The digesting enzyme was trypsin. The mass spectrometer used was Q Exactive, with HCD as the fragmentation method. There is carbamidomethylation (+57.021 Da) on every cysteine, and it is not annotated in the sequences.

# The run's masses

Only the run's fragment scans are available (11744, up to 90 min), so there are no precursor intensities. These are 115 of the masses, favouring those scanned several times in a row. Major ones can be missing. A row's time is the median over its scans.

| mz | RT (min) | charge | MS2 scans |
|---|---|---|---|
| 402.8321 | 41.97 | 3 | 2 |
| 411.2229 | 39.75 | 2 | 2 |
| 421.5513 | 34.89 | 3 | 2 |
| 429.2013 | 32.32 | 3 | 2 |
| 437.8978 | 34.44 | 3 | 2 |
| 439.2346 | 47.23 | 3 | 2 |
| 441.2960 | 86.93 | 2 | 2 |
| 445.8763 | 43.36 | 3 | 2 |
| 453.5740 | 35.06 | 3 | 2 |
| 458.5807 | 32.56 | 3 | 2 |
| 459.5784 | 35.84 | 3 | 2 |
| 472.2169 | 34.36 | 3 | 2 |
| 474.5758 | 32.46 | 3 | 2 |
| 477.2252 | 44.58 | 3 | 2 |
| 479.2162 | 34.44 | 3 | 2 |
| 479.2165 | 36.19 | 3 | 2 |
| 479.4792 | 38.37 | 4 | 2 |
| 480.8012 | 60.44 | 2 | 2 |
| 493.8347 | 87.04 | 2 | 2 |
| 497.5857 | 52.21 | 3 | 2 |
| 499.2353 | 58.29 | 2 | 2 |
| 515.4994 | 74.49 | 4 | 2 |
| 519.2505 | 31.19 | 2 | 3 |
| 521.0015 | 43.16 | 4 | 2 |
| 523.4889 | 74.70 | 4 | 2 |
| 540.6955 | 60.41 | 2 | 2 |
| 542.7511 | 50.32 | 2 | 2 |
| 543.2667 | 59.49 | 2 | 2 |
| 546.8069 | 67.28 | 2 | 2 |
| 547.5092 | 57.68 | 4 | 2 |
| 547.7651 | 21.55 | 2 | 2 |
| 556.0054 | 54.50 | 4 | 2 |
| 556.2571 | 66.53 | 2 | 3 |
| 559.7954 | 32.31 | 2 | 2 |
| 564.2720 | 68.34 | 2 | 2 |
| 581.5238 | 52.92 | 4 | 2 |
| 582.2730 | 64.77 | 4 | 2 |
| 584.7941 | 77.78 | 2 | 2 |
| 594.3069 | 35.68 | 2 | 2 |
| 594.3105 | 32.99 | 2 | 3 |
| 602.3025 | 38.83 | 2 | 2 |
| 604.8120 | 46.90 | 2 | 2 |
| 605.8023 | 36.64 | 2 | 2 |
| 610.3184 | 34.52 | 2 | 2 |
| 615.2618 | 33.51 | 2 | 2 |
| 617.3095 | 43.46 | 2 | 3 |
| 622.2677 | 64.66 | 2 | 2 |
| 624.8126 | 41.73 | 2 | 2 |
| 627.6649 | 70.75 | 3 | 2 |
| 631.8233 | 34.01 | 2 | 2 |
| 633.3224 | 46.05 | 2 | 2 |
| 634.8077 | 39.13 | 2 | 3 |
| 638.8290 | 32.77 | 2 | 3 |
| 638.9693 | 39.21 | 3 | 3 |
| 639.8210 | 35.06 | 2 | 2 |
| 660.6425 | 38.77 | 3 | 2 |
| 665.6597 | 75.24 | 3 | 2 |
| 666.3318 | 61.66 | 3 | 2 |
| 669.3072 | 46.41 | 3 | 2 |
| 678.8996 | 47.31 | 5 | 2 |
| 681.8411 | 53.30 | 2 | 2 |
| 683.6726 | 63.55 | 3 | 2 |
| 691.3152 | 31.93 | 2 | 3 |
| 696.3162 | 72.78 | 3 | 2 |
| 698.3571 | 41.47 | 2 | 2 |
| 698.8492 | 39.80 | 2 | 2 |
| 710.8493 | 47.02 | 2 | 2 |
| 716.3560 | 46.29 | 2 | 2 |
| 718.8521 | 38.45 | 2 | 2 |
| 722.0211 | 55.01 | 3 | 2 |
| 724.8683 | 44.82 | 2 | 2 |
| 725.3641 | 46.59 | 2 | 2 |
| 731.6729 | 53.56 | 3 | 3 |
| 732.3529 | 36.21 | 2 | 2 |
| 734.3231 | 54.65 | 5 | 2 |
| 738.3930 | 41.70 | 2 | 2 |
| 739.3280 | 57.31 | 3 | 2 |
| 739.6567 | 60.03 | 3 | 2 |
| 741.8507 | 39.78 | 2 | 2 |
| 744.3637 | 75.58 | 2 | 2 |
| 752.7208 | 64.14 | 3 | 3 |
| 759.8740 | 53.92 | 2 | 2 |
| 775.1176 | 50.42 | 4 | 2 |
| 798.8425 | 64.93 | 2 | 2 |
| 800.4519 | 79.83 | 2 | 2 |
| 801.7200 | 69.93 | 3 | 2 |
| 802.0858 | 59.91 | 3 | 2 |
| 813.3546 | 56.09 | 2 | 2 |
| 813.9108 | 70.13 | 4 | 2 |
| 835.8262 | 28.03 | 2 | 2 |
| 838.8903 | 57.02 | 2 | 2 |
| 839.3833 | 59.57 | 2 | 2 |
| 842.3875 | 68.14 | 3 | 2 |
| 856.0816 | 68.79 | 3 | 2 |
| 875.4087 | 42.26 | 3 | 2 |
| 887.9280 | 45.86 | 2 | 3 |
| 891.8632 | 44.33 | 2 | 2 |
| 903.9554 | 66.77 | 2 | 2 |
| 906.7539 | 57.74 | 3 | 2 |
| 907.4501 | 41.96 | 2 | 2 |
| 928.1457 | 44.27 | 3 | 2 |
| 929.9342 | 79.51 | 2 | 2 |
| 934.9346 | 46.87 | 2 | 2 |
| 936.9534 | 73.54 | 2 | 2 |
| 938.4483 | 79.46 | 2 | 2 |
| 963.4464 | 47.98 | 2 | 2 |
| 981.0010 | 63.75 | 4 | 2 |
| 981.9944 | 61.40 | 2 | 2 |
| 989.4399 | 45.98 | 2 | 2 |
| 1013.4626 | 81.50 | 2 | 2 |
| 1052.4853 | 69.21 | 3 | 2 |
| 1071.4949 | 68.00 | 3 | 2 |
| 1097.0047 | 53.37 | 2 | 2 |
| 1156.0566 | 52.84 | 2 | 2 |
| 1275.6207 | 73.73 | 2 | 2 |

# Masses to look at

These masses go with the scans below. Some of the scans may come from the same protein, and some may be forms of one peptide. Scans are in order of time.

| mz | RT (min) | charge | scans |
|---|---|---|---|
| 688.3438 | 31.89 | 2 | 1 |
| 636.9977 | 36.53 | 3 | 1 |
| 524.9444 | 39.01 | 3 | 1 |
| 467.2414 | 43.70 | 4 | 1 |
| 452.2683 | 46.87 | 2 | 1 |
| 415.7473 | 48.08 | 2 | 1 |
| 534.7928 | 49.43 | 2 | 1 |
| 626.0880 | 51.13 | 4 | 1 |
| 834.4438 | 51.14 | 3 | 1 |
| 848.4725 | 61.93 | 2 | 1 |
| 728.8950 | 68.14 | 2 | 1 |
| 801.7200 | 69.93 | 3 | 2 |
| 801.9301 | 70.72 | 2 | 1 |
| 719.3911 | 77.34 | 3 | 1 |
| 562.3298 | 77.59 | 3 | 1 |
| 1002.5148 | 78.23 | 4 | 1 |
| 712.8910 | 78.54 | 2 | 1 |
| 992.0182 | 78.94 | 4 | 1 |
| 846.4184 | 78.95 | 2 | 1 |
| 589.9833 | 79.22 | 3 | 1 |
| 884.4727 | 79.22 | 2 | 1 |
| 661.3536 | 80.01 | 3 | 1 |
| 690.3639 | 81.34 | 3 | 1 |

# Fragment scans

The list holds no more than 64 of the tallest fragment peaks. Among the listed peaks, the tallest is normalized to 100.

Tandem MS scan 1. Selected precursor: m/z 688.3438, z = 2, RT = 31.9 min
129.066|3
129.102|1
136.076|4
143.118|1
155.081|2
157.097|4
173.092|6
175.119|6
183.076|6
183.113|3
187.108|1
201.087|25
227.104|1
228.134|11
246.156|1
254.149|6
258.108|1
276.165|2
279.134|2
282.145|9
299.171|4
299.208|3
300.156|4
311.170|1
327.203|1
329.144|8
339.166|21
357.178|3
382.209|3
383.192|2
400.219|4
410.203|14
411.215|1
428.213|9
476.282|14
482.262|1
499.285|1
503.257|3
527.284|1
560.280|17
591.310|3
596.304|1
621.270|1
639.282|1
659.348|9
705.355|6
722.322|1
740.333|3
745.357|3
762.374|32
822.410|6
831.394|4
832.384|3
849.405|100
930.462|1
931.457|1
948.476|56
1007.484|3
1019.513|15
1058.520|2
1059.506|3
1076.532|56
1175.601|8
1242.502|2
Interpreted peaks:
| m/z | ion |
|---|---|
| 175.119 | y1 |
| 276.165 | y2 |
| 476.282 | y4 |
| 591.310 | y5 |
| 705.355 | y6 |
| 762.374 | y7 |
| 849.405 | y8 |
| 948.476 | y9 |
| 1019.513 | y10 |
| 1076.532 | y11 |
| 1175.601 | y12 |
| 201.087 | b2 |
| 300.156 | b3 |
| 357.178 | b4 |
| 428.213 | b5 |
| 527.284 | b6 |
| 831.394 | y8-H2O |
| 832.384 | y8-NH3 |
| 930.462 | y9-H2O |
| 931.457 | y9-NH3 |
| 1058.520 | y11-H2O |
| 1059.506 | y11-NH3 |
| 183.076 | b2-H2O |
| 282.145 | b3-H2O |
| 339.166 | b4-H2O |
| 410.203 | b5-H2O |
| 596.304 | b7-H2O |
| 173.092 | a2 |
| 400.219 | a5 |
| 499.285 | a6 |
| 129.066 | int(GA) |
| 129.102 | int(VG-CO) |
| 157.097 | int(VG) |
| 187.108 | int(VS) |
| 228.134 | int(AVG) |
| 299.171 | int(AVGA) |
| 327.203 | int(VGAV) |
Possible sequences:
- EAVGAVSGNDSLTR [secure, 99%]

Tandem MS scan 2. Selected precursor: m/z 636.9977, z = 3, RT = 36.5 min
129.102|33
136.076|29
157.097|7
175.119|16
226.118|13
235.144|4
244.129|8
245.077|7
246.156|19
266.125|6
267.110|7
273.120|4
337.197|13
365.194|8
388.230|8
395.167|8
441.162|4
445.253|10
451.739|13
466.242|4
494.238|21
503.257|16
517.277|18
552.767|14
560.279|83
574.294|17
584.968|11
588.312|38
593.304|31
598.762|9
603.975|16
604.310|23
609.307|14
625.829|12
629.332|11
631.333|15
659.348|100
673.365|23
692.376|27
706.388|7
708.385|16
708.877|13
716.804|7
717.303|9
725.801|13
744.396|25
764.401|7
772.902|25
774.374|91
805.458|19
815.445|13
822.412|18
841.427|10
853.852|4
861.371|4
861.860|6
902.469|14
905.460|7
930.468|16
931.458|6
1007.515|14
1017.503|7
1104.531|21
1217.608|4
Interpreted peaks:
| m/z | ion |
|---|---|
| 175.119 | y1 |
| 388.230 | y3 |
| 517.277 | y4 |
| 588.312 | y5 |
| 659.348 | y6 |
| 774.374 | y7 |
| 902.469 | y8 |
| 451.739 | y8++ |
| 1017.503 | y9 |
| 1104.531 | y10 |
| 552.767 | y10++ |
| 1217.608 | y11 |
| 609.307 | y11++ |
| 708.385 | y13++ |
| 772.902 | y14++ |
| 841.427 | y15++ |
| 584.968 | y16+++ |
| 905.460 | y17++ |
| 603.975 | y17+++ |
| 157.097 | b2 |
| 365.194 | b4 |
| 494.238 | b5 |
| 593.304 | b6 |
| 692.376 | b7 |
| 805.458 | b8 |
| 1007.515 | b10 |
| 625.829 | b12++ |
| 129.102 | a2 |
| 337.197 | a4 |
| 466.242 | a5 |
| 244.129 | int(DK) |
| 266.125 | int(GAH) |
| 267.110 | int(HE) |
| 395.167 | int(GAHE) |
| 604.310 | y17+++ 13C |
Possible sequences:
- VGAHEVVLSDKDAAENVR [secure, 99%]

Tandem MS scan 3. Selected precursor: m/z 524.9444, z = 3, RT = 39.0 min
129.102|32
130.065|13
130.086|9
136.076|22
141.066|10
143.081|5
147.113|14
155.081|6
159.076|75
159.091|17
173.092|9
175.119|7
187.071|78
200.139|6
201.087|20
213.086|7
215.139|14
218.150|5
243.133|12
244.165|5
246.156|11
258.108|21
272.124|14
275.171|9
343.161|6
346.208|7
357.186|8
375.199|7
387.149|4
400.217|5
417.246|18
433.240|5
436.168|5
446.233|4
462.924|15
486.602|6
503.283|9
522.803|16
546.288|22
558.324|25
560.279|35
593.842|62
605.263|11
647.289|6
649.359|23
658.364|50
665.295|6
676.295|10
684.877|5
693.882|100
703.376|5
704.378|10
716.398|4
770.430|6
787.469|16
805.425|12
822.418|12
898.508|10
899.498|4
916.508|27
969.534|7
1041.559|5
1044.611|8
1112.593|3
Interpreted peaks:
| m/z | ion |
|---|---|
| 147.113 | y1 |
| 218.150 | y2 |
| 275.171 | y3 |
| 346.208 | y4 |
| 417.246 | y5 |
| 546.288 | y6 |
| 787.469 | y8 |
| 916.508 | y9 |
| 1044.611 | y10 |
| 522.803 | y10++ |
| 558.324 | y11++ |
| 593.842 | y12++ |
| 658.364 | y13++ |
| 693.882 | y14++ |
| 462.924 | y14+++ |
| 486.602 | y15+++ |
| 187.071 | b2 |
| 258.108 | b3 |
| 387.149 | b4 |
| 129.102 | y1-H2O |
| 130.086 | y1-NH3 |
| 200.139 | y2-H2O |
| 400.217 | y5-NH3 |
| 649.359 | y13-H2O++ |
| 684.877 | y14-H2O++ |
| 159.076 | a2 |
| 143.081 | int(AA) |
| 173.092 | int(AE-CO) |
| 201.087 | int(AE) |
| 215.139 | int(LE-CO) |
| 243.133 | int(LE) |
| 272.124 | int(AAE) |
| 343.161 | int(AAEA) |
Possible sequences:
- DAAEAAKEKLEAAGAK [secure, 99%]

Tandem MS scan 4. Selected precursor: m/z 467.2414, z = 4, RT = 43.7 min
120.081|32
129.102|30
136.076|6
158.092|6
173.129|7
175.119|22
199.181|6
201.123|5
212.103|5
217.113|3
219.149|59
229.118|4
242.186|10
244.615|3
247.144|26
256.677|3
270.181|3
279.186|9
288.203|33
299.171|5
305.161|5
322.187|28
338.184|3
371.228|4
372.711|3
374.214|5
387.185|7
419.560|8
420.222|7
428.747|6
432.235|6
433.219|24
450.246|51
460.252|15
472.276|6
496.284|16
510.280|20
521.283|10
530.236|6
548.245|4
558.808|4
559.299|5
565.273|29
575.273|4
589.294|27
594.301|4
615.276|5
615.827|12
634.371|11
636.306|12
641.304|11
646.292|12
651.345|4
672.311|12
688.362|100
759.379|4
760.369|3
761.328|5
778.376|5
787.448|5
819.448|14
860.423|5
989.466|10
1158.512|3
Interpreted peaks:
| m/z | ion |
|---|---|
| 175.119 | y1 |
| 322.187 | y2 |
| 450.246 | y3 |
| 565.273 | y4 |
| 636.306 | y5 |
| 641.304 | y10++ |
| 242.186 | b2 |
| 371.228 | b3 |
| 472.276 | b4 |
| 428.747 | b7++ |
| 510.280 | b8++ |
| 558.808 | b9++ |
| 615.827 | b10++ |
| 651.345 | b11++ |
| 158.092 | y1-NH3 |
| 305.161 | y2-NH3 |
| 432.235 | y3-H2O |
| 433.219 | y3-NH3 |
| 217.113 | y3-NH3++ |
| 548.245 | y4-NH3 |
| 575.273 | y9-NH3++ |
| 120.081 | imm. F |
| 136.076 | imm. Y |
Possible sequences:
- LKETLDRYPNADQFR [secure, 99%]

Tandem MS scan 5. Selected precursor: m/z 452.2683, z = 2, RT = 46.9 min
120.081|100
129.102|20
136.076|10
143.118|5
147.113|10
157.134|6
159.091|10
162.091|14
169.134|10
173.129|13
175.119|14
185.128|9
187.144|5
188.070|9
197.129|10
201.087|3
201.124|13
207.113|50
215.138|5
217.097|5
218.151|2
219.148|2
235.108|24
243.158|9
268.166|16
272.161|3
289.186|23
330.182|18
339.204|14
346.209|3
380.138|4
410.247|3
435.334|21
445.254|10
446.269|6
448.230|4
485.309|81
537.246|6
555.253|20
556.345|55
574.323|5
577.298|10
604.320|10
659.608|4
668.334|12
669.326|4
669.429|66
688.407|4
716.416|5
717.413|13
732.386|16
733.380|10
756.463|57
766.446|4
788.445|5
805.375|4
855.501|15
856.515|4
Interpreted peaks:
| m/z | ion |
|---|---|
| 147.113 | y1 |
| 218.151 | y2 |
| 289.186 | y3 |
| 485.309 | y5 |
| 243.158 | y5++ |
| 556.345 | y6 |
| 669.429 | y7 |
| 756.463 | y8 |
| 235.108 | b2 |
| 129.102 | y1-H2O |
| 201.124 | y2-NH3 |
| 272.161 | y3-NH3 |
| 217.097 | b2-H2O |
| 330.182 | b3-H2O |
| 207.113 | a2 |
| 157.134 | int(LA-CO) |
| 169.134 | int(PV-CO) |
| 185.128 | int(LA) |
| 197.129 | int(PV) |
| 268.166 | int(APV) |
| 339.204 | int(APVA) |
| 120.081 | imm. F |
Possible sequences:
- FSLAPVAAK [secure, 99%]

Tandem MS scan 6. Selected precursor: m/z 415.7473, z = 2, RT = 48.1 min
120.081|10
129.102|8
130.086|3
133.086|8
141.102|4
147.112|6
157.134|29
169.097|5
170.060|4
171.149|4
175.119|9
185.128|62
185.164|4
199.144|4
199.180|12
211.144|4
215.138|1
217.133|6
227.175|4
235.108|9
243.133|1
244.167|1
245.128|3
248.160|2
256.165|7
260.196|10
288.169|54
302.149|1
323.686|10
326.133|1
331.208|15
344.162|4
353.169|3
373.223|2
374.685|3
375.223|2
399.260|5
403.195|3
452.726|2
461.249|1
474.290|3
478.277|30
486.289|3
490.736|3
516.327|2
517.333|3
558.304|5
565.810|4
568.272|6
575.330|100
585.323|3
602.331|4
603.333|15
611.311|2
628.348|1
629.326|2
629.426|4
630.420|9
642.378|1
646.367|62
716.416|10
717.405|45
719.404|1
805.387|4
Interpreted peaks:
| m/z | ion |
|---|---|
| 175.119 | y1 |
| 331.208 | y3 |
| 478.277 | y4 |
| 575.330 | y5 |
| 288.169 | y5++ |
| 646.367 | y6 |
| 323.686 | y6++ |
| 717.405 | y7 |
| 185.128 | b2 |
| 256.165 | b3 |
| 461.249 | y4-NH3 |
| 558.304 | y5-NH3 |
| 157.134 | a2 |
| 141.102 | int(AP-CO) |
| 169.097 | int(AP) |
| 217.133 | int(PF-CO) |
| 245.128 | int(PF) |
| 302.149 | int(PFG) |
| 120.081 | imm. F |
Possible sequences:
- LAAPFGVR [secure, 99%]

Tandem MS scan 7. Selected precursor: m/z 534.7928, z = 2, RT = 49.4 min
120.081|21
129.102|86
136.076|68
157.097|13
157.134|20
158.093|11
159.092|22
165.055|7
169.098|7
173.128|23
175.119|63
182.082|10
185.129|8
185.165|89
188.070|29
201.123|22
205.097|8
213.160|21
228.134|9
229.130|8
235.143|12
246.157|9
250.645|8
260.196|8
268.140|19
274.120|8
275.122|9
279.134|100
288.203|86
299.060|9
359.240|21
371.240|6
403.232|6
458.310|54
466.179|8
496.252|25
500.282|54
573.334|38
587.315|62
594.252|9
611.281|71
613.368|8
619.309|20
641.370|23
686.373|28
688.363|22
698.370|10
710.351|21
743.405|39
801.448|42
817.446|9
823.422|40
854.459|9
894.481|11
Interpreted peaks:
| m/z | ion |
|---|---|
| 175.119 | y1 |
| 246.157 | y2 |
| 359.240 | y3 |
| 458.310 | y4 |
| 573.334 | y5 |
| 688.363 | y6 |
| 801.448 | y7 |
| 268.140 | b2 |
| 496.252 | b4 |
| 611.281 | b5 |
| 710.351 | b6 |
| 158.093 | y1-NH3 |
| 229.130 | y2-NH3 |
| 594.252 | b5-NH3 |
Possible sequences:
- (pyro)-QRLDDVLAR [secure, 99%]
Likely co-fragmented peptide: SKEILDATGVSPDLR, 3+, precursor 534.29. Ions: y2 288.203, y3 403.232, y4 500.282, y5 587.315, b6 686.373, y7 743.405

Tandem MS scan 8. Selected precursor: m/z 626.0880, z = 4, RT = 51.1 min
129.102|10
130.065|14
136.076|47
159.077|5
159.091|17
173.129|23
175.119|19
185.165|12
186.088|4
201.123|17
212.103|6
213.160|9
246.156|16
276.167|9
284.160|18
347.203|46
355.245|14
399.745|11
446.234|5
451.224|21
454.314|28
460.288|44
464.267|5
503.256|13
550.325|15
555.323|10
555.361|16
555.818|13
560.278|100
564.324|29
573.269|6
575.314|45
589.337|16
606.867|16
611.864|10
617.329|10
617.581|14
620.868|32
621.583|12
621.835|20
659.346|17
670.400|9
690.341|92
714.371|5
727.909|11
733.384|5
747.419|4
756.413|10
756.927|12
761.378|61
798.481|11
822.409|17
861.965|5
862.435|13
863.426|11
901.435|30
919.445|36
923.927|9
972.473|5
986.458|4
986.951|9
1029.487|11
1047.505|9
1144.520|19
Interpreted peaks:
| m/z | ion |
|---|---|
| 175.119 | y1 |
| 276.167 | y2 |
| 347.203 | y3 |
| 460.288 | y4 |
| 575.314 | y5 |
| 690.341 | y6 |
| 761.378 | y7 |
| 919.445 | y9 |
| 1047.505 | y11 |
| 355.245 | b3 |
| 454.314 | b4 |
| 555.361 | b5 |
| 798.481 | b7 |
| 399.745 | b7++ |
| 464.267 | b8++ |
| 564.324 | b10++ |
| 620.868 | b11++ |
| 670.400 | b12++ |
| 727.909 | b13++ |
| 901.435 | y9-H2O |
| 451.224 | y9-H2O++ |
| 972.473 | y10-H2O |
| 1029.487 | y11-H2O |
| 1144.520 | y12-H2O |
| 555.323 | b10-H2O++ |
| 611.864 | b11-H2O++ |
| 747.419 | b14-H2O++ |
| 861.965 | b17-H2O++ |
| 621.583 | precursor-H2O++++ |
| 159.077 | int(GT) |
| 173.129 | int(VT-CO) |
| 185.165 | int(VI-CO) |
| 186.088 | int(GAG) |
| 201.123 | int(VT) |
| 213.160 | int(VI) |
| 621.835 | precursor-H2O++++ 13C |
Possible sequences:
- RVVVTKDETVIVDGAGTADDIATR [secure, 99%]

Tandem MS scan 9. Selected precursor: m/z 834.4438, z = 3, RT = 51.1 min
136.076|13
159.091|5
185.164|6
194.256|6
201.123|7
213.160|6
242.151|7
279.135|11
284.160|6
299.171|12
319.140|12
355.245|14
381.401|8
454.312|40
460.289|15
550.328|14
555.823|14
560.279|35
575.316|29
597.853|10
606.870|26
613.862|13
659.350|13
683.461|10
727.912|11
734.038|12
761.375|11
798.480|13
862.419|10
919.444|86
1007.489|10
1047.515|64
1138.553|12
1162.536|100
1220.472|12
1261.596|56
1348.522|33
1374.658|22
Same neutral mass as scan 8, in a different charge state and at about the same time. Recurring here: that scan's b4, b7, b13++, y4, y5, y7, y9 and y11.
Interpreted peaks:
| m/z | ion |
|---|---|
| 460.289 | y4 |
| 575.316 | y5 |
| 761.375 | y7 |
| 862.419 | y8 |
| 919.444 | y9 |
| 1047.515 | y11 |
| 1162.536 | y12 |
| 1261.596 | y13 |
| 355.245 | b3 |
| 454.312 | b4 |
| 683.461 | b6 |
| 798.480 | b7 |
| 727.912 | b13++ |
| 185.164 | int(VI-CO) |
| 201.123 | int(VT) |
| 213.160 | int(VI) |
Possible sequences:
- RVVVTKDETVIVDGAGTADDIATR [secure, 99%]

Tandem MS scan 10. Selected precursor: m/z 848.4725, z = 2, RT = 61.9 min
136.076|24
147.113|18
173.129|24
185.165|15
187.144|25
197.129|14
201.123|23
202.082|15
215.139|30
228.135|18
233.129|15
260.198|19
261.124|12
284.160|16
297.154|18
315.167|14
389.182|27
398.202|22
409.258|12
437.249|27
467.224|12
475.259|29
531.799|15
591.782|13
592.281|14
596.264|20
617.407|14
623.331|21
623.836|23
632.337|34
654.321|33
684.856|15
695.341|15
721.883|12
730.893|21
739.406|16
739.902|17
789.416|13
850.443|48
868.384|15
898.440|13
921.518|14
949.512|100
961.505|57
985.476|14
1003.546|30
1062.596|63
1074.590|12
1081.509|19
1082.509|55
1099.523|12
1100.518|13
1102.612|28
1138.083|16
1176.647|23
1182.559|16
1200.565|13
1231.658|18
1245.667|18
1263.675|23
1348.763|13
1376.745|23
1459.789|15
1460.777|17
Interpreted peaks:
| m/z | ion |
|---|---|
| 654.321 | b6 |
| 850.443 | b8 |
| 949.512 | b9 |
| 475.259 | b9++ |
| 1062.596 | b10 |
| 531.799 | b10++ |
| 1176.647 | b11 |
| 1263.675 | b12 |
| 632.337 | b12++ |
| 1376.745 | b13 |
| 739.406 | b14++ |
| 201.123 | y2-H2O |
| 1245.667 | b12-H2O |
| 623.331 | b12-H2O++ |
| 1459.789 | b14-H2O |
| 1460.777 | b14-NH3 |
| 730.893 | b14-NH3++ |
| 921.518 | a9 |
| 1348.763 | a13 |
| 297.154 | int(INS-H2O) |
| 315.167 | int(INS) |
| 623.836 | b12-H2O++ 13C |
| 739.902 | b14++ 13C |
Possible sequences:
- GDRPVEPVVINSITIS [favoured, 80%]
- other [outside chance, 20%]

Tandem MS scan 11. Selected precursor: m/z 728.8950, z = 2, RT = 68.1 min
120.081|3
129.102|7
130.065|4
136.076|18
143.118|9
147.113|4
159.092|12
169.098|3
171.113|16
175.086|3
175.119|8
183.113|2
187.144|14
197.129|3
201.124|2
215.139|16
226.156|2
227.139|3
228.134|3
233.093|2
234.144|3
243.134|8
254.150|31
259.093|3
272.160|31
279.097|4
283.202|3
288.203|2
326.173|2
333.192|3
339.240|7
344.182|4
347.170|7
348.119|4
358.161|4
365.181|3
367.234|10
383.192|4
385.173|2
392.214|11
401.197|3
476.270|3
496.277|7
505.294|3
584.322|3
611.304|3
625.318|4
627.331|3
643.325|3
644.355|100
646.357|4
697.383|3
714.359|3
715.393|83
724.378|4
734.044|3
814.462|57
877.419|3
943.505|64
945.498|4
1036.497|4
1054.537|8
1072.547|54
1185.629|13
Interpreted peaks:
| m/z | ion |
|---|---|
| 175.119 | y1 |
| 288.203 | y2 |
| 476.270 | y4 |
| 644.355 | y6 |
| 715.393 | y7 |
| 814.462 | y8 |
| 943.505 | y9 |
| 1072.547 | y10 |
| 1185.629 | y11 |
| 171.113 | b2 |
| 272.160 | b3 |
| 643.325 | b6 |
| 627.331 | y6-NH3 |
| 1054.537 | y10-H2O |
| 254.150 | b3-H2O |
| 367.234 | b4-H2O |
| 496.277 | b5-H2O |
| 625.318 | b6-H2O |
| 143.118 | a2 |
| 169.098 | int(AP) |
| 187.144 | int(LT-CO) |
| 197.129 | int(LT-H2O) |
| 215.139 | int(LT) |
| 243.134 | int(LE) |
| 259.093 | int(EE) |
| 326.173 | int(TLE-H2O) |
| 344.182 | int(TLE) |
| 358.161 | int(EEV) |
Possible sequences:
- GLTLEEVAPAGMLR [secure, 99%]

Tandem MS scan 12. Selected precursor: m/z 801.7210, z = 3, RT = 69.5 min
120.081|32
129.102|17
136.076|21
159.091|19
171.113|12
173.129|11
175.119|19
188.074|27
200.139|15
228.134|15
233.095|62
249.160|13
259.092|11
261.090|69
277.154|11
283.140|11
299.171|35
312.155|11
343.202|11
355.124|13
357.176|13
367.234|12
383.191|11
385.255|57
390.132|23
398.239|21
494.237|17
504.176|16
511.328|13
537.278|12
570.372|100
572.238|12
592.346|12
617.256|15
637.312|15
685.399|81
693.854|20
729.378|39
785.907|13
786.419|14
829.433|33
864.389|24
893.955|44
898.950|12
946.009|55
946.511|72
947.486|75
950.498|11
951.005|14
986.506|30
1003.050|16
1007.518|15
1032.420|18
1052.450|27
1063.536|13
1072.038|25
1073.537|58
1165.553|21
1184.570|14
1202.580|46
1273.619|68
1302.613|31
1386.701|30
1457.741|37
Interpreted peaks:
| m/z | ion |
|---|---|
| 175.119 | y1 |
| 385.255 | y3 |
| 570.372 | y5 |
| 685.399 | y6 |
| 343.202 | y6++ |
| 986.506 | y8 |
| 1073.537 | y9 |
| 537.278 | y9++ |
| 1202.580 | y10 |
| 1273.619 | y11 |
| 637.312 | y11++ |
| 1386.701 | y12 |
| 693.854 | y12++ |
| 1457.741 | y13 |
| 729.378 | y13++ |
| 829.433 | y15++ |
| 893.955 | y16++ |
| 950.498 | y17++ |
| 1007.518 | y18++ |
| 1072.038 | y19++ |
| 261.090 | b2 |
| 390.132 | b3 |
| 504.176 | b4 |
| 617.256 | b5 |
| 233.095 | a2 |
| 200.139 | int(NL-CO) |
| 228.134 | int(NL) |
| 259.092 | int(EE) |
| 357.176 | int(ENL) |
| 159.091 | imm. W |
| 951.005 | y17++ 13C |
Possible sequences:
- MEENLESIALAESWDN(deam)GKPIR [secure, 99%]

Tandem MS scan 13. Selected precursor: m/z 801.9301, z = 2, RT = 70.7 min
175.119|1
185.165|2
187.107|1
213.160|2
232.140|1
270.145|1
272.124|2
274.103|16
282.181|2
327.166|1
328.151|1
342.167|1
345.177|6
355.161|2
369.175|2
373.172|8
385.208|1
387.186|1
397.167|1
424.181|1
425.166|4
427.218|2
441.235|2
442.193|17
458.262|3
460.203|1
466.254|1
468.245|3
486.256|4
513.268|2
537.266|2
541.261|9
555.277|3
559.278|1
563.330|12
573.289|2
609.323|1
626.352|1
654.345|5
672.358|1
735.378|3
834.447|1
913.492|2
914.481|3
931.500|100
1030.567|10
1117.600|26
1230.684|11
Interpreted peaks:
| m/z | ion |
|---|---|
| 175.119 | y1 |
| 232.140 | y2 |
| 563.330 | y5 |
| 735.378 | y7 |
| 834.447 | y8 |
| 931.500 | y9 |
| 466.254 | y9++ |
| 1030.567 | y10 |
| 1117.600 | y11 |
| 1230.684 | y12 |
| 274.103 | b3 |
| 373.172 | b4 |
| 486.256 | b5 |
| 573.289 | b6 |
| 672.358 | b7 |
| 913.492 | y9-H2O |
| 914.481 | y9-NH3 |
| 355.161 | b4-H2O |
| 468.245 | b5-H2O |
| 555.277 | b6-H2O |
| 654.345 | b7-H2O |
| 345.177 | a4 |
| 458.262 | a5 |
| 185.165 | int(VL-CO) |
| 187.107 | int(SV) |
| 213.160 | int(VL) |
| 272.124 | int(GDV) |
| 369.175 | int(PVGD) |
| 385.208 | int(GDVL) |
Possible sequences:
- TGDVLSVPVGDAFLGR [secure, 99%]

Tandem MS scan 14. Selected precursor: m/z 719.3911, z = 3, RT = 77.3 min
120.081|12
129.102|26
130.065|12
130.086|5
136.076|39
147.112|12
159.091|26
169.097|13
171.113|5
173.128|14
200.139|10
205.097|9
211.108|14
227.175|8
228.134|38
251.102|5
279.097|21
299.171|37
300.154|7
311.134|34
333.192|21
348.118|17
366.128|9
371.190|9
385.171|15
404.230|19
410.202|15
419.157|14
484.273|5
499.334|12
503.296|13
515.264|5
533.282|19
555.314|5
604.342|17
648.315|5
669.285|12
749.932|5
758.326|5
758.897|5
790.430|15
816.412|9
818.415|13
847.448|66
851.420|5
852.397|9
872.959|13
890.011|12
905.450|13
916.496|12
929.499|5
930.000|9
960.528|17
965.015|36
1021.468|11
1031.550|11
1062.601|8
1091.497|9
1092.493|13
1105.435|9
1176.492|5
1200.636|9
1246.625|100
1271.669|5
Interpreted peaks:
| m/z | ion |
|---|---|
| 533.282 | y4 |
| 648.315 | y5 |
| 818.415 | y7 |
| 905.450 | y8 |
| 1246.625 | y11 |
| 758.897 | y14++ |
| 816.412 | y15++ |
| 872.959 | y16++ |
| 929.499 | y17++ |
| 965.015 | y18++ |
| 228.134 | b2 |
| 299.171 | b3 |
| 211.108 | b2-NH3 |
| 200.139 | a2 |
| 300.154 | int(IDA) |
| 371.190 | int(IDAA) |
| 159.091 | imm. W |
| 930.000 | y17++ 13C |
Possible sequences:
- VQAIIDAAKPMLSGIDWTAR [secure, 99%]
Likely co-fragmented peptide: YDSAPATDGSGTALGWTVAWK, 3+, precursor 718.68. Ions: y1 147.112, b2 279.097, y2 333.192, b3 366.128, y3 404.230, y4 503.296, y5 604.342, y7 847.448, y8 960.528

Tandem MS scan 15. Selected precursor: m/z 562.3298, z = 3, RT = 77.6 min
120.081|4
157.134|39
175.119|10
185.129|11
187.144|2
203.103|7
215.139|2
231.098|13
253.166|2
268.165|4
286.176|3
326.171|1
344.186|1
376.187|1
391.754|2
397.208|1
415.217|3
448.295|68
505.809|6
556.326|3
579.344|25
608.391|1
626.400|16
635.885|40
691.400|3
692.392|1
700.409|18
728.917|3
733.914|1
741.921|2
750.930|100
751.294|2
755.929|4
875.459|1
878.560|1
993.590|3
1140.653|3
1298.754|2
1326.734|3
Interpreted peaks:
| m/z | ion |
|---|---|
| 175.119 | y1 |
| 626.400 | y6 |
| 391.754 | y7++ |
| 448.295 | y8++ |
| 505.809 | y9++ |
| 579.344 | y10++ |
| 635.885 | y11++ |
| 700.409 | y12++ |
| 750.930 | y13++ |
| 185.129 | b2 |
| 286.176 | b3 |
| 415.217 | b4 |
| 755.929 | b14++ |
| 878.560 | y8-NH3 |
| 993.590 | y9-NH3 |
| 1140.653 | y10-NH3 |
| 691.400 | y12-H2O++ |
| 741.921 | y13-H2O++ |
| 268.165 | b3-H2O |
| 397.208 | b4-H2O |
| 157.134 | a2 |
| 556.326 | precursor-H2O+++ |
| 187.144 | int(IT-CO) |
| 203.103 | int(TE-CO) |
| 215.139 | int(IT) |
| 231.098 | int(TE) |
| 376.187 | int(IFD) |
| 120.081 | imm. F |
Possible sequences:
- AITEIFDLRPGAIIR [secure, 99%]

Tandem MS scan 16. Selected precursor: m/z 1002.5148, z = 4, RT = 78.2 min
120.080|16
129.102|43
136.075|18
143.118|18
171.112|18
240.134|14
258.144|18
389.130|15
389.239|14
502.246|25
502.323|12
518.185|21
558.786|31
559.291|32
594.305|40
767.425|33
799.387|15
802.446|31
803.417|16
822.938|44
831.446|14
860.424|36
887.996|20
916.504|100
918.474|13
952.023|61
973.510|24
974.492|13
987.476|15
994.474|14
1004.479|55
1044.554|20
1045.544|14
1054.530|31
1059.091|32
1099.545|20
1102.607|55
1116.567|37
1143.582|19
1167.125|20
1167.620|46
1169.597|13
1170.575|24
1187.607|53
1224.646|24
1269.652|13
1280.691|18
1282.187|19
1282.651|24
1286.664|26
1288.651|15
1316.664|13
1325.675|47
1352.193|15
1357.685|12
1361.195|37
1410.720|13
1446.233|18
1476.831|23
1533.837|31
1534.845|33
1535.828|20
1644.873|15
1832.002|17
Interpreted peaks:
| m/z | ion |
|---|---|
| 389.239 | y3 |
| 502.323 | y4 |
| 802.446 | y6 |
| 1054.530 | y8 |
| 1167.620 | y9 |
| 1280.691 | y10 |
| 1476.831 | y12 |
| 1533.837 | y13 |
| 767.425 | y13++ |
| 831.446 | y14++ |
| 887.996 | y15++ |
| 1832.002 | y16 |
| 916.504 | y16++ |
| 952.023 | y17++ |
| 1059.091 | y19++ |
| 1102.607 | y20++ |
| 1167.125 | y21++ |
| 1224.646 | y22++ |
| 1325.675 | y24++ |
| 1361.195 | y25++ |
| 1410.720 | y26++ |
| 1446.233 | y27++ |
| 1288.651 | y36+++ |
| 799.387 | b7 |
| 502.246 | b9++ |
| 1116.567 | b10 |
| 558.786 | b10++ |
| 1187.607 | b11 |
| 594.305 | b11++ |
| 1286.664 | b12 |
| 129.102 | y1-H2O |
| 258.144 | y2-H2O |
| 1644.873 | y14-NH3 |
| 822.938 | y14-NH3++ |
| 1316.664 | y24-H2O++ |
| 1352.193 | y25-H2O++ |
| 1099.545 | b10-NH3 |
| 1169.597 | b11-H2O |
| 1170.575 | b11-NH3 |
| 1269.652 | b12-NH3 |
| 143.118 | int(GI-CO) |
| 171.112 | int(GI) |
| 389.130 | int(ASDD) |
| 120.080 | imm. F |
| 136.075 | imm. Y |
| 559.291 | b10++ 13C |
| 1534.845 | y13 13C |
Possible sequences:
- (ac)-TKPTTNNFGIAVASDDESLTAGIQGPVLLHDHYLIEK [probable, 95%]

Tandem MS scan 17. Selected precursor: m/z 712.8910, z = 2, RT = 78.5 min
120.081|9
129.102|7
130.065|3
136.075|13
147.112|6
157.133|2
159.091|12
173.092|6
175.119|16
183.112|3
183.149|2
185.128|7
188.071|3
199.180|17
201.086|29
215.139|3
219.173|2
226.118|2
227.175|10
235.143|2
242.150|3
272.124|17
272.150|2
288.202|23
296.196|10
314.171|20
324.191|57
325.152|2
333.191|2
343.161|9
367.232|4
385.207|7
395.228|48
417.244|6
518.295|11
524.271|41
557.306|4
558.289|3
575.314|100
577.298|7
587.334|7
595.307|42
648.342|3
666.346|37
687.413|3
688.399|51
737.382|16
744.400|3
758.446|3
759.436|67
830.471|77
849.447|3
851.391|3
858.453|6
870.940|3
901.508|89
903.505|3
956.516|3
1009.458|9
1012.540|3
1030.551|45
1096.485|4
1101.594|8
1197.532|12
Interpreted peaks:
| m/z | ion |
|---|---|
| 175.119 | y1 |
| 288.202 | y2 |
| 417.244 | y3 |
| 518.295 | y4 |
| 575.314 | y5 |
| 688.399 | y6 |
| 759.436 | y7 |
| 830.471 | y8 |
| 901.508 | y9 |
| 1030.551 | y10 |
| 1101.594 | y11 |
| 324.191 | b3 |
| 395.228 | b4 |
| 524.271 | b5 |
| 595.307 | b6 |
| 666.346 | b7 |
| 737.382 | b8 |
| 557.306 | y5-H2O |
| 558.289 | y5-NH3 |
| 1012.540 | y10-H2O |
| 577.298 | b6-H2O |
| 183.112 | a2 |
| 296.196 | a3 |
| 367.232 | a4 |
| 157.133 | int(LA-CO) |
| 173.092 | int(AE-CO) |
| 185.128 | int(LA) |
| 201.086 | int(AE) |
| 242.150 | int(ALG) |
| 272.124 | int(AEA) |
| 314.171 | int(LAE) |
| 343.161 | int(AEAA) |
| 385.207 | int(LAEA) |
Possible sequences:
- (pyro)-QVLAEAAALGTELR [secure, 99%]

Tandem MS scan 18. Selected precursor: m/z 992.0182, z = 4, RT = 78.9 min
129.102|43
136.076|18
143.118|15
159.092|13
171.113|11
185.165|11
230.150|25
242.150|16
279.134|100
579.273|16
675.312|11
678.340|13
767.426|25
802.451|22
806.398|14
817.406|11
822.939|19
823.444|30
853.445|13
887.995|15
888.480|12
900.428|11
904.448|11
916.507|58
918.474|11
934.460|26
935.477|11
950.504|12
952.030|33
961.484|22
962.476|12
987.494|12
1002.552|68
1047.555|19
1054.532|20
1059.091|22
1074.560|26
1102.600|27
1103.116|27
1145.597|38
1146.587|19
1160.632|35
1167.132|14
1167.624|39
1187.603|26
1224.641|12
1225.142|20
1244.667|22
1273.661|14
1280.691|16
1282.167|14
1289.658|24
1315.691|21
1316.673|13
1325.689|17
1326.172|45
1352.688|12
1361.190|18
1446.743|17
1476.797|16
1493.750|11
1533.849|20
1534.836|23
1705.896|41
Relative to scan 16, the neutral mass is about 41.99 Da lighter. Recurring here: scan 16's y16++, y17++, y19++, y20++, y21++, y22++, y24++ and y25++. Moved by the same mass: that scan's b10 to 1074.560, b11 to 1145.597, b12 to 1244.667.
Interpreted peaks:
| m/z | ion |
|---|---|
| 802.451 | y6 |
| 1054.532 | y8 |
| 1167.624 | y9 |
| 1280.691 | y10 |
| 1476.797 | y12 |
| 1533.849 | y13 |
| 767.426 | y13++ |
| 887.995 | y15++ |
| 916.507 | y16++ |
| 952.030 | y17++ |
| 1002.552 | y18++ |
| 1059.091 | y19++ |
| 1102.600 | y20++ |
| 1167.132 | y21++ |
| 1224.641 | y22++ |
| 1282.167 | y23++ |
| 1325.689 | y24++ |
| 1361.190 | y25++ |
| 230.150 | b2 |
| 904.448 | b8 |
| 961.484 | b9 |
| 1074.560 | b10 |
| 1145.597 | b11 |
| 1244.667 | b12 |
| 1315.691 | b13 |
| 1273.661 | b36+++ |
| 129.102 | y1-H2O |
| 822.939 | y14-NH3++ |
| 1316.673 | y24-H2O++ |
| 1352.688 | y25-NH3++ |
| 987.494 | precursor-H2O++++ |
| 143.118 | int(GI-CO) |
| 171.113 | int(GI) |
| 242.150 | int(IQ) |
| 675.312 | int(PTTNNF) |
| 136.076 | imm. Y |
| 823.444 | y14-NH3++ 13C |
| 1225.142 | y22++ 13C |
Possible sequences:
- TKPTTNNFGIAVASDDESLTAGIQGPVLLHDHYLIEK [probable, 90%]

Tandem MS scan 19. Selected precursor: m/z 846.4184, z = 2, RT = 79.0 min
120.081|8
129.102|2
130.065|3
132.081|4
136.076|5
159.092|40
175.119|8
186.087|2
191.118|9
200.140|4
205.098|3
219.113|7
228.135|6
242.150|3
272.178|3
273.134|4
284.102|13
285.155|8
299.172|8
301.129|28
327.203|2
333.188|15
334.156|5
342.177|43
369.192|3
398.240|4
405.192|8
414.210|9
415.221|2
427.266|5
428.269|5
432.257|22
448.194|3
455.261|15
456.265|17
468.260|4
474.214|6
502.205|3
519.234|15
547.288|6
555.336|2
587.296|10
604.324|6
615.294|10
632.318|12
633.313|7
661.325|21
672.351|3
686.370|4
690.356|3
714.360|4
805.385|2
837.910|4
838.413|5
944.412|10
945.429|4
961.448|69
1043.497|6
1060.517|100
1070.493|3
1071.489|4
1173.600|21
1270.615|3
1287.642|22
Interpreted peaks:
| m/z | ion |
|---|---|
| 175.119 | y1 |
| 333.188 | y3 |
| 432.257 | y4 |
| 547.288 | y5 |
| 661.325 | y6 |
| 961.448 | y8 |
| 1060.517 | y9 |
| 1173.600 | y10 |
| 1287.642 | y11 |
| 219.113 | b2 |
| 405.192 | b3 |
| 519.234 | b4 |
| 632.318 | b5 |
| 1043.497 | y9-NH3 |
| 1270.615 | y11-NH3 |
| 502.205 | b4-NH3 |
| 615.294 | b5-NH3 |
| 714.360 | b6-NH3 |
| 191.118 | a2 |
| 604.324 | a5 |
| 837.910 | precursor-NH3++ |
| 200.140 | int(NI-CO) |
| 228.135 | int(NI) |
| 273.134 | int(WN-CO) |
| 301.129 | int(WN) |
| 327.203 | int(NIV) |
| 334.156 | int(FW) |
| 414.210 | int(WNI) |
| 120.081 | imm. F |
| 159.092 | imm. W |
| 838.413 | precursor-NH3++ 13C |
Possible sequences:
- AFWNIVNWNDVSAR [secure, 99%]

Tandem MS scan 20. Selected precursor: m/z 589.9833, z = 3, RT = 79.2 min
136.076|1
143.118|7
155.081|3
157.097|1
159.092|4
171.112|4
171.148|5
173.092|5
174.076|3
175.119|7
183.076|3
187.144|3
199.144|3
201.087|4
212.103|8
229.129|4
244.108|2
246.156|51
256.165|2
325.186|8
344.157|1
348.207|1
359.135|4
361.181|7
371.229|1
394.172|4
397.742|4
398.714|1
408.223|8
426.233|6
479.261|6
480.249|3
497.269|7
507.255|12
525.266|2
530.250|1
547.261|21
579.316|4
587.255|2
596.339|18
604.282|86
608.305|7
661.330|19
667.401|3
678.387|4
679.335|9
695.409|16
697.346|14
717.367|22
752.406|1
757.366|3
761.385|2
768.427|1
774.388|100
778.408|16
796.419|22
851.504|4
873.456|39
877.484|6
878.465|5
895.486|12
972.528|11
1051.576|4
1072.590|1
Interpreted peaks:
| m/z | ion |
|---|---|
| 175.119 | y1 |
| 246.156 | y2 |
| 361.181 | y3 |
| 547.261 | y4 |
| 604.282 | y5 |
| 717.367 | y6 |
| 774.388 | y7 |
| 873.456 | y8 |
| 972.528 | y9 |
| 201.087 | b2 |
| 525.266 | b5 |
| 697.346 | b7 |
| 796.419 | b8 |
| 895.486 | b9 |
| 1051.576 | b11 |
| 229.129 | y2-NH3 |
| 344.157 | y3-NH3 |
| 587.255 | y5-NH3 |
| 757.366 | y7-NH3 |
| 183.076 | b2-H2O |
| 394.172 | b4-H2O |
| 507.255 | b5-H2O |
| 608.305 | b6-H2O |
| 679.335 | b7-H2O |
| 778.408 | b8-H2O |
| 877.484 | b9-H2O |
| 878.465 | b9-NH3 |
| 173.092 | a2 |
| 497.269 | a5 |
| 768.427 | a8 |
| 143.118 | int(AV-CO) |
| 157.097 | int(VG) |
| 171.112 | int(AV) |
| 171.148 | int(VV-CO) |
| 199.144 | int(VV) |
| 212.103 | int(PN) |
| 244.108 | int(GW) |
| 256.165 | int(VVG) |
| 325.186 | int(PNL) |
| 359.135 | int(GWD) |
| 371.229 | int(TAVV) |
| 426.233 | int(PNLT) |
| 596.339 | int(PNLTAV) |
| 159.092 | imm. W |
Possible sequences:
- EAPNLTAVVVGLGWDAR [secure, 99%]

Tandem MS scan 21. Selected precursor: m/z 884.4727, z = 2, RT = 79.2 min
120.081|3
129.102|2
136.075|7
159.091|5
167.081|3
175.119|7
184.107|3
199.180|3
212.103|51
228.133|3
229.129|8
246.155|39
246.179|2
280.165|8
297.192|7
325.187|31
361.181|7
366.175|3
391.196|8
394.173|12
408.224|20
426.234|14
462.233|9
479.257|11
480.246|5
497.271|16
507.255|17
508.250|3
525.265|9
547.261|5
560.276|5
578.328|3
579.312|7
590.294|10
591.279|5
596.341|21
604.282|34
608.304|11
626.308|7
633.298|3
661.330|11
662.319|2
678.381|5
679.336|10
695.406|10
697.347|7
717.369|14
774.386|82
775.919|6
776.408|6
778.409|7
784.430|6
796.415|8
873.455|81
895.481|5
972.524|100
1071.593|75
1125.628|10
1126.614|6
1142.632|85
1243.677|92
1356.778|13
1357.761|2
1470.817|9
The same neutral mass as scan 20, in a different charge state and at about the same time. The peaks in common include that scan's y2, y3, y4, y5, y6, y7, y8 and y9.
Interpreted peaks:
| m/z | ion |
|---|---|
| 175.119 | y1 |
| 246.155 | y2 |
| 361.181 | y3 |
| 547.261 | y4 |
| 604.282 | y5 |
| 717.369 | y6 |
| 774.386 | y7 |
| 873.455 | y8 |
| 972.524 | y9 |
| 1071.593 | y10 |
| 1142.632 | y11 |
| 1243.677 | y12 |
| 1470.817 | y14 |
| 784.430 | y15++ |
| 525.265 | b5 |
| 626.308 | b6 |
| 697.347 | b7 |
| 796.415 | b8 |
| 895.481 | b9 |
| 229.129 | y2-NH3 |
| 775.919 | y15-NH3++ |
| 394.173 | b4-H2O |
| 507.255 | b5-H2O |
| 608.304 | b6-H2O |
| 679.336 | b7-H2O |
| 778.409 | b8-H2O |
| 497.271 | a5 |
| 184.107 | int(PN-CO) |
| 212.103 | int(PN) |
| 228.133 | int(NL) |
| 325.187 | int(PNL) |
| 426.234 | int(PNLT) |
| 596.341 | int(PNLTAV) |
| 159.091 | imm. W |
Possible sequences:
- EAPNLTAVVVGLGWDAR [secure, 99%]

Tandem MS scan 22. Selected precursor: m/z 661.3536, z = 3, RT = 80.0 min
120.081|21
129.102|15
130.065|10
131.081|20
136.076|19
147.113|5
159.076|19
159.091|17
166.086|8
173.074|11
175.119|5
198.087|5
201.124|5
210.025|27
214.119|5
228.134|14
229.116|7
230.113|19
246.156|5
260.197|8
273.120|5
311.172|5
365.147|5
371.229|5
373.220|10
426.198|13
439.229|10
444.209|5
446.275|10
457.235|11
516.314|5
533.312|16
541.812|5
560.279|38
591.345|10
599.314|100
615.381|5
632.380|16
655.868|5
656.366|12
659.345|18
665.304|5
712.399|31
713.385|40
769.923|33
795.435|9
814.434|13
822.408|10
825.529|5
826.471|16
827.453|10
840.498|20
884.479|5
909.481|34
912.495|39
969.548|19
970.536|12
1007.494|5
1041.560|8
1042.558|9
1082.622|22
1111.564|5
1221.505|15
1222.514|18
Interpreted peaks:
| m/z | ion |
|---|---|
| 175.119 | y1 |
| 373.220 | y3 |
| 599.314 | y5 |
| 712.399 | y6 |
| 840.498 | y7 |
| 969.548 | y8 |
| 1082.622 | y9 |
| 541.812 | y9++ |
| 591.345 | y10++ |
| 655.868 | y11++ |
| 713.385 | y12++ |
| 769.923 | y13++ |
| 826.471 | y14++ |
| 912.495 | y16++ |
| 159.076 | b2 |
| 444.209 | b5 |
| 198.087 | b3-H2O |
| 426.198 | b5-H2O |
| 131.081 | a2 |
| 201.124 | int(DL-CO) |
| 229.116 | int(DL) |
| 371.229 | int(LEK) |
Possible sequences:
- GTGDLLDEVLEKLPETPR [secure, 99%]

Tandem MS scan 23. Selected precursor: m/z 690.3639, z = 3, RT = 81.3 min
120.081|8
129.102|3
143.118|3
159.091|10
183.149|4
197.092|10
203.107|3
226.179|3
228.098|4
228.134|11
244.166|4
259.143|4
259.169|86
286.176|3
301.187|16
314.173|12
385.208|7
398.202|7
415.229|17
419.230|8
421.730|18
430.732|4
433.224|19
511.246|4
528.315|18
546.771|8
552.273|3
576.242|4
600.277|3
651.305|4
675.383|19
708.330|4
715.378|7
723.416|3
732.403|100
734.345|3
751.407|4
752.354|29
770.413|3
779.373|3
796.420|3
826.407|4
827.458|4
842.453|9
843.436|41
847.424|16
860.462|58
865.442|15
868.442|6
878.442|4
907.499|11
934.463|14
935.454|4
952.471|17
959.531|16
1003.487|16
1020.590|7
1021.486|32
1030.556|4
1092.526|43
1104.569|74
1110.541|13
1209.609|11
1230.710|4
Interpreted peaks:
| m/z | ion |
|---|---|
| 244.166 | y2 |
| 301.187 | y3 |
| 415.229 | y4 |
| 528.315 | y5 |
| 675.383 | y6 |
| 732.403 | y7 |
| 860.462 | y8 |
| 430.732 | y8++ |
| 959.531 | y9 |
| 1030.556 | y10 |
| 878.442 | y17++ |
| 314.173 | b3 |
| 385.208 | b4 |
| 651.305 | b6 |
| 752.354 | b7 |
| 865.442 | b8 |
| 433.224 | b8++ |
| 952.471 | b9 |
| 1110.541 | b11 |
| 1209.609 | b12 |
| 129.102 | y1-H2O |
| 398.202 | y4-NH3 |
| 715.378 | y7-NH3 |
| 843.436 | y8-NH3 |
| 197.092 | b2-H2O |
| 734.345 | b7-H2O |
| 847.424 | b8-H2O |
| 934.463 | b9-H2O |
| 1021.486 | b10-H2O |
| 511.246 | b10-H2O++ |
| 1092.526 | b11-H2O |
| 546.771 | b11-H2O++ |
| 286.176 | a3 |
| 228.134 | int(VQ) |
| 120.081 | imm. F |
Possible sequences:
- (ac)-TAVAEHTISSAVQGFLNGPK [probable, 90%]

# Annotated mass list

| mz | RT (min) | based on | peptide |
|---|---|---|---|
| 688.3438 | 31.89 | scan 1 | EAVGAVSGNDSLTR |
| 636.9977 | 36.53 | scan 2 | VGAHEVVLSDKDAAENVR |
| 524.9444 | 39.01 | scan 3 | DAAEAAKEKLEAAGAK |
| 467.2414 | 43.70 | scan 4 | LKETLDRYPNADQFR |
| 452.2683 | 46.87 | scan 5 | FSLAPVAAK |
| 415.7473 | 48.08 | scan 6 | LAAPFGVR |
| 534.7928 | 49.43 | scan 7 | (pyro)-QRLDDVLAR |
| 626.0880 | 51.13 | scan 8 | RVVVTKDETVIVDGAGTADDIATR |
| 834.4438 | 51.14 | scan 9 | RVVVTKDETVIVDGAGTADDIATR |
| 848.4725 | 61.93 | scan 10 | GDRPVEPVVINSITIS (uncertain) |
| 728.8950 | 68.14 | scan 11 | GLTLEEVAPAGMLR |
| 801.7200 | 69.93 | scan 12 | MEENLESIALAESWDN(deam)GKPIR |
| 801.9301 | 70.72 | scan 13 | TGDVLSVPVGDAFLGR |
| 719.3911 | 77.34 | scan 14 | VQAIIDAAKPMLSGIDWTAR |
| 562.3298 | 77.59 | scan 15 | AITEIFDLRPGAIIR |
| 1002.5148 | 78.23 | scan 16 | (ac)-TKPTTNNFGIAVASDDESLTAGIQGPVLLHDHYLIEK |
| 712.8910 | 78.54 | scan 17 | (pyro)-QVLAEAAALGTELR |
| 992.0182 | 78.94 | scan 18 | TKPTTNNFGIAVASDDESLTAGIQGPVLLHDHYLIEK |
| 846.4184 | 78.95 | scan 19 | AFWNIVNWNDVSAR |
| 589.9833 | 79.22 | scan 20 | EAPNLTAVVVGLGWDAR |
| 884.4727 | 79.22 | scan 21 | EAPNLTAVVVGLGWDAR |
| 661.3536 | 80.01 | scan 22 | GTGDLLDEVLEKLPETPR |
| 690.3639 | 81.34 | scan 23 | (ac)-TAVAEHTISSAVQGFLNGPK |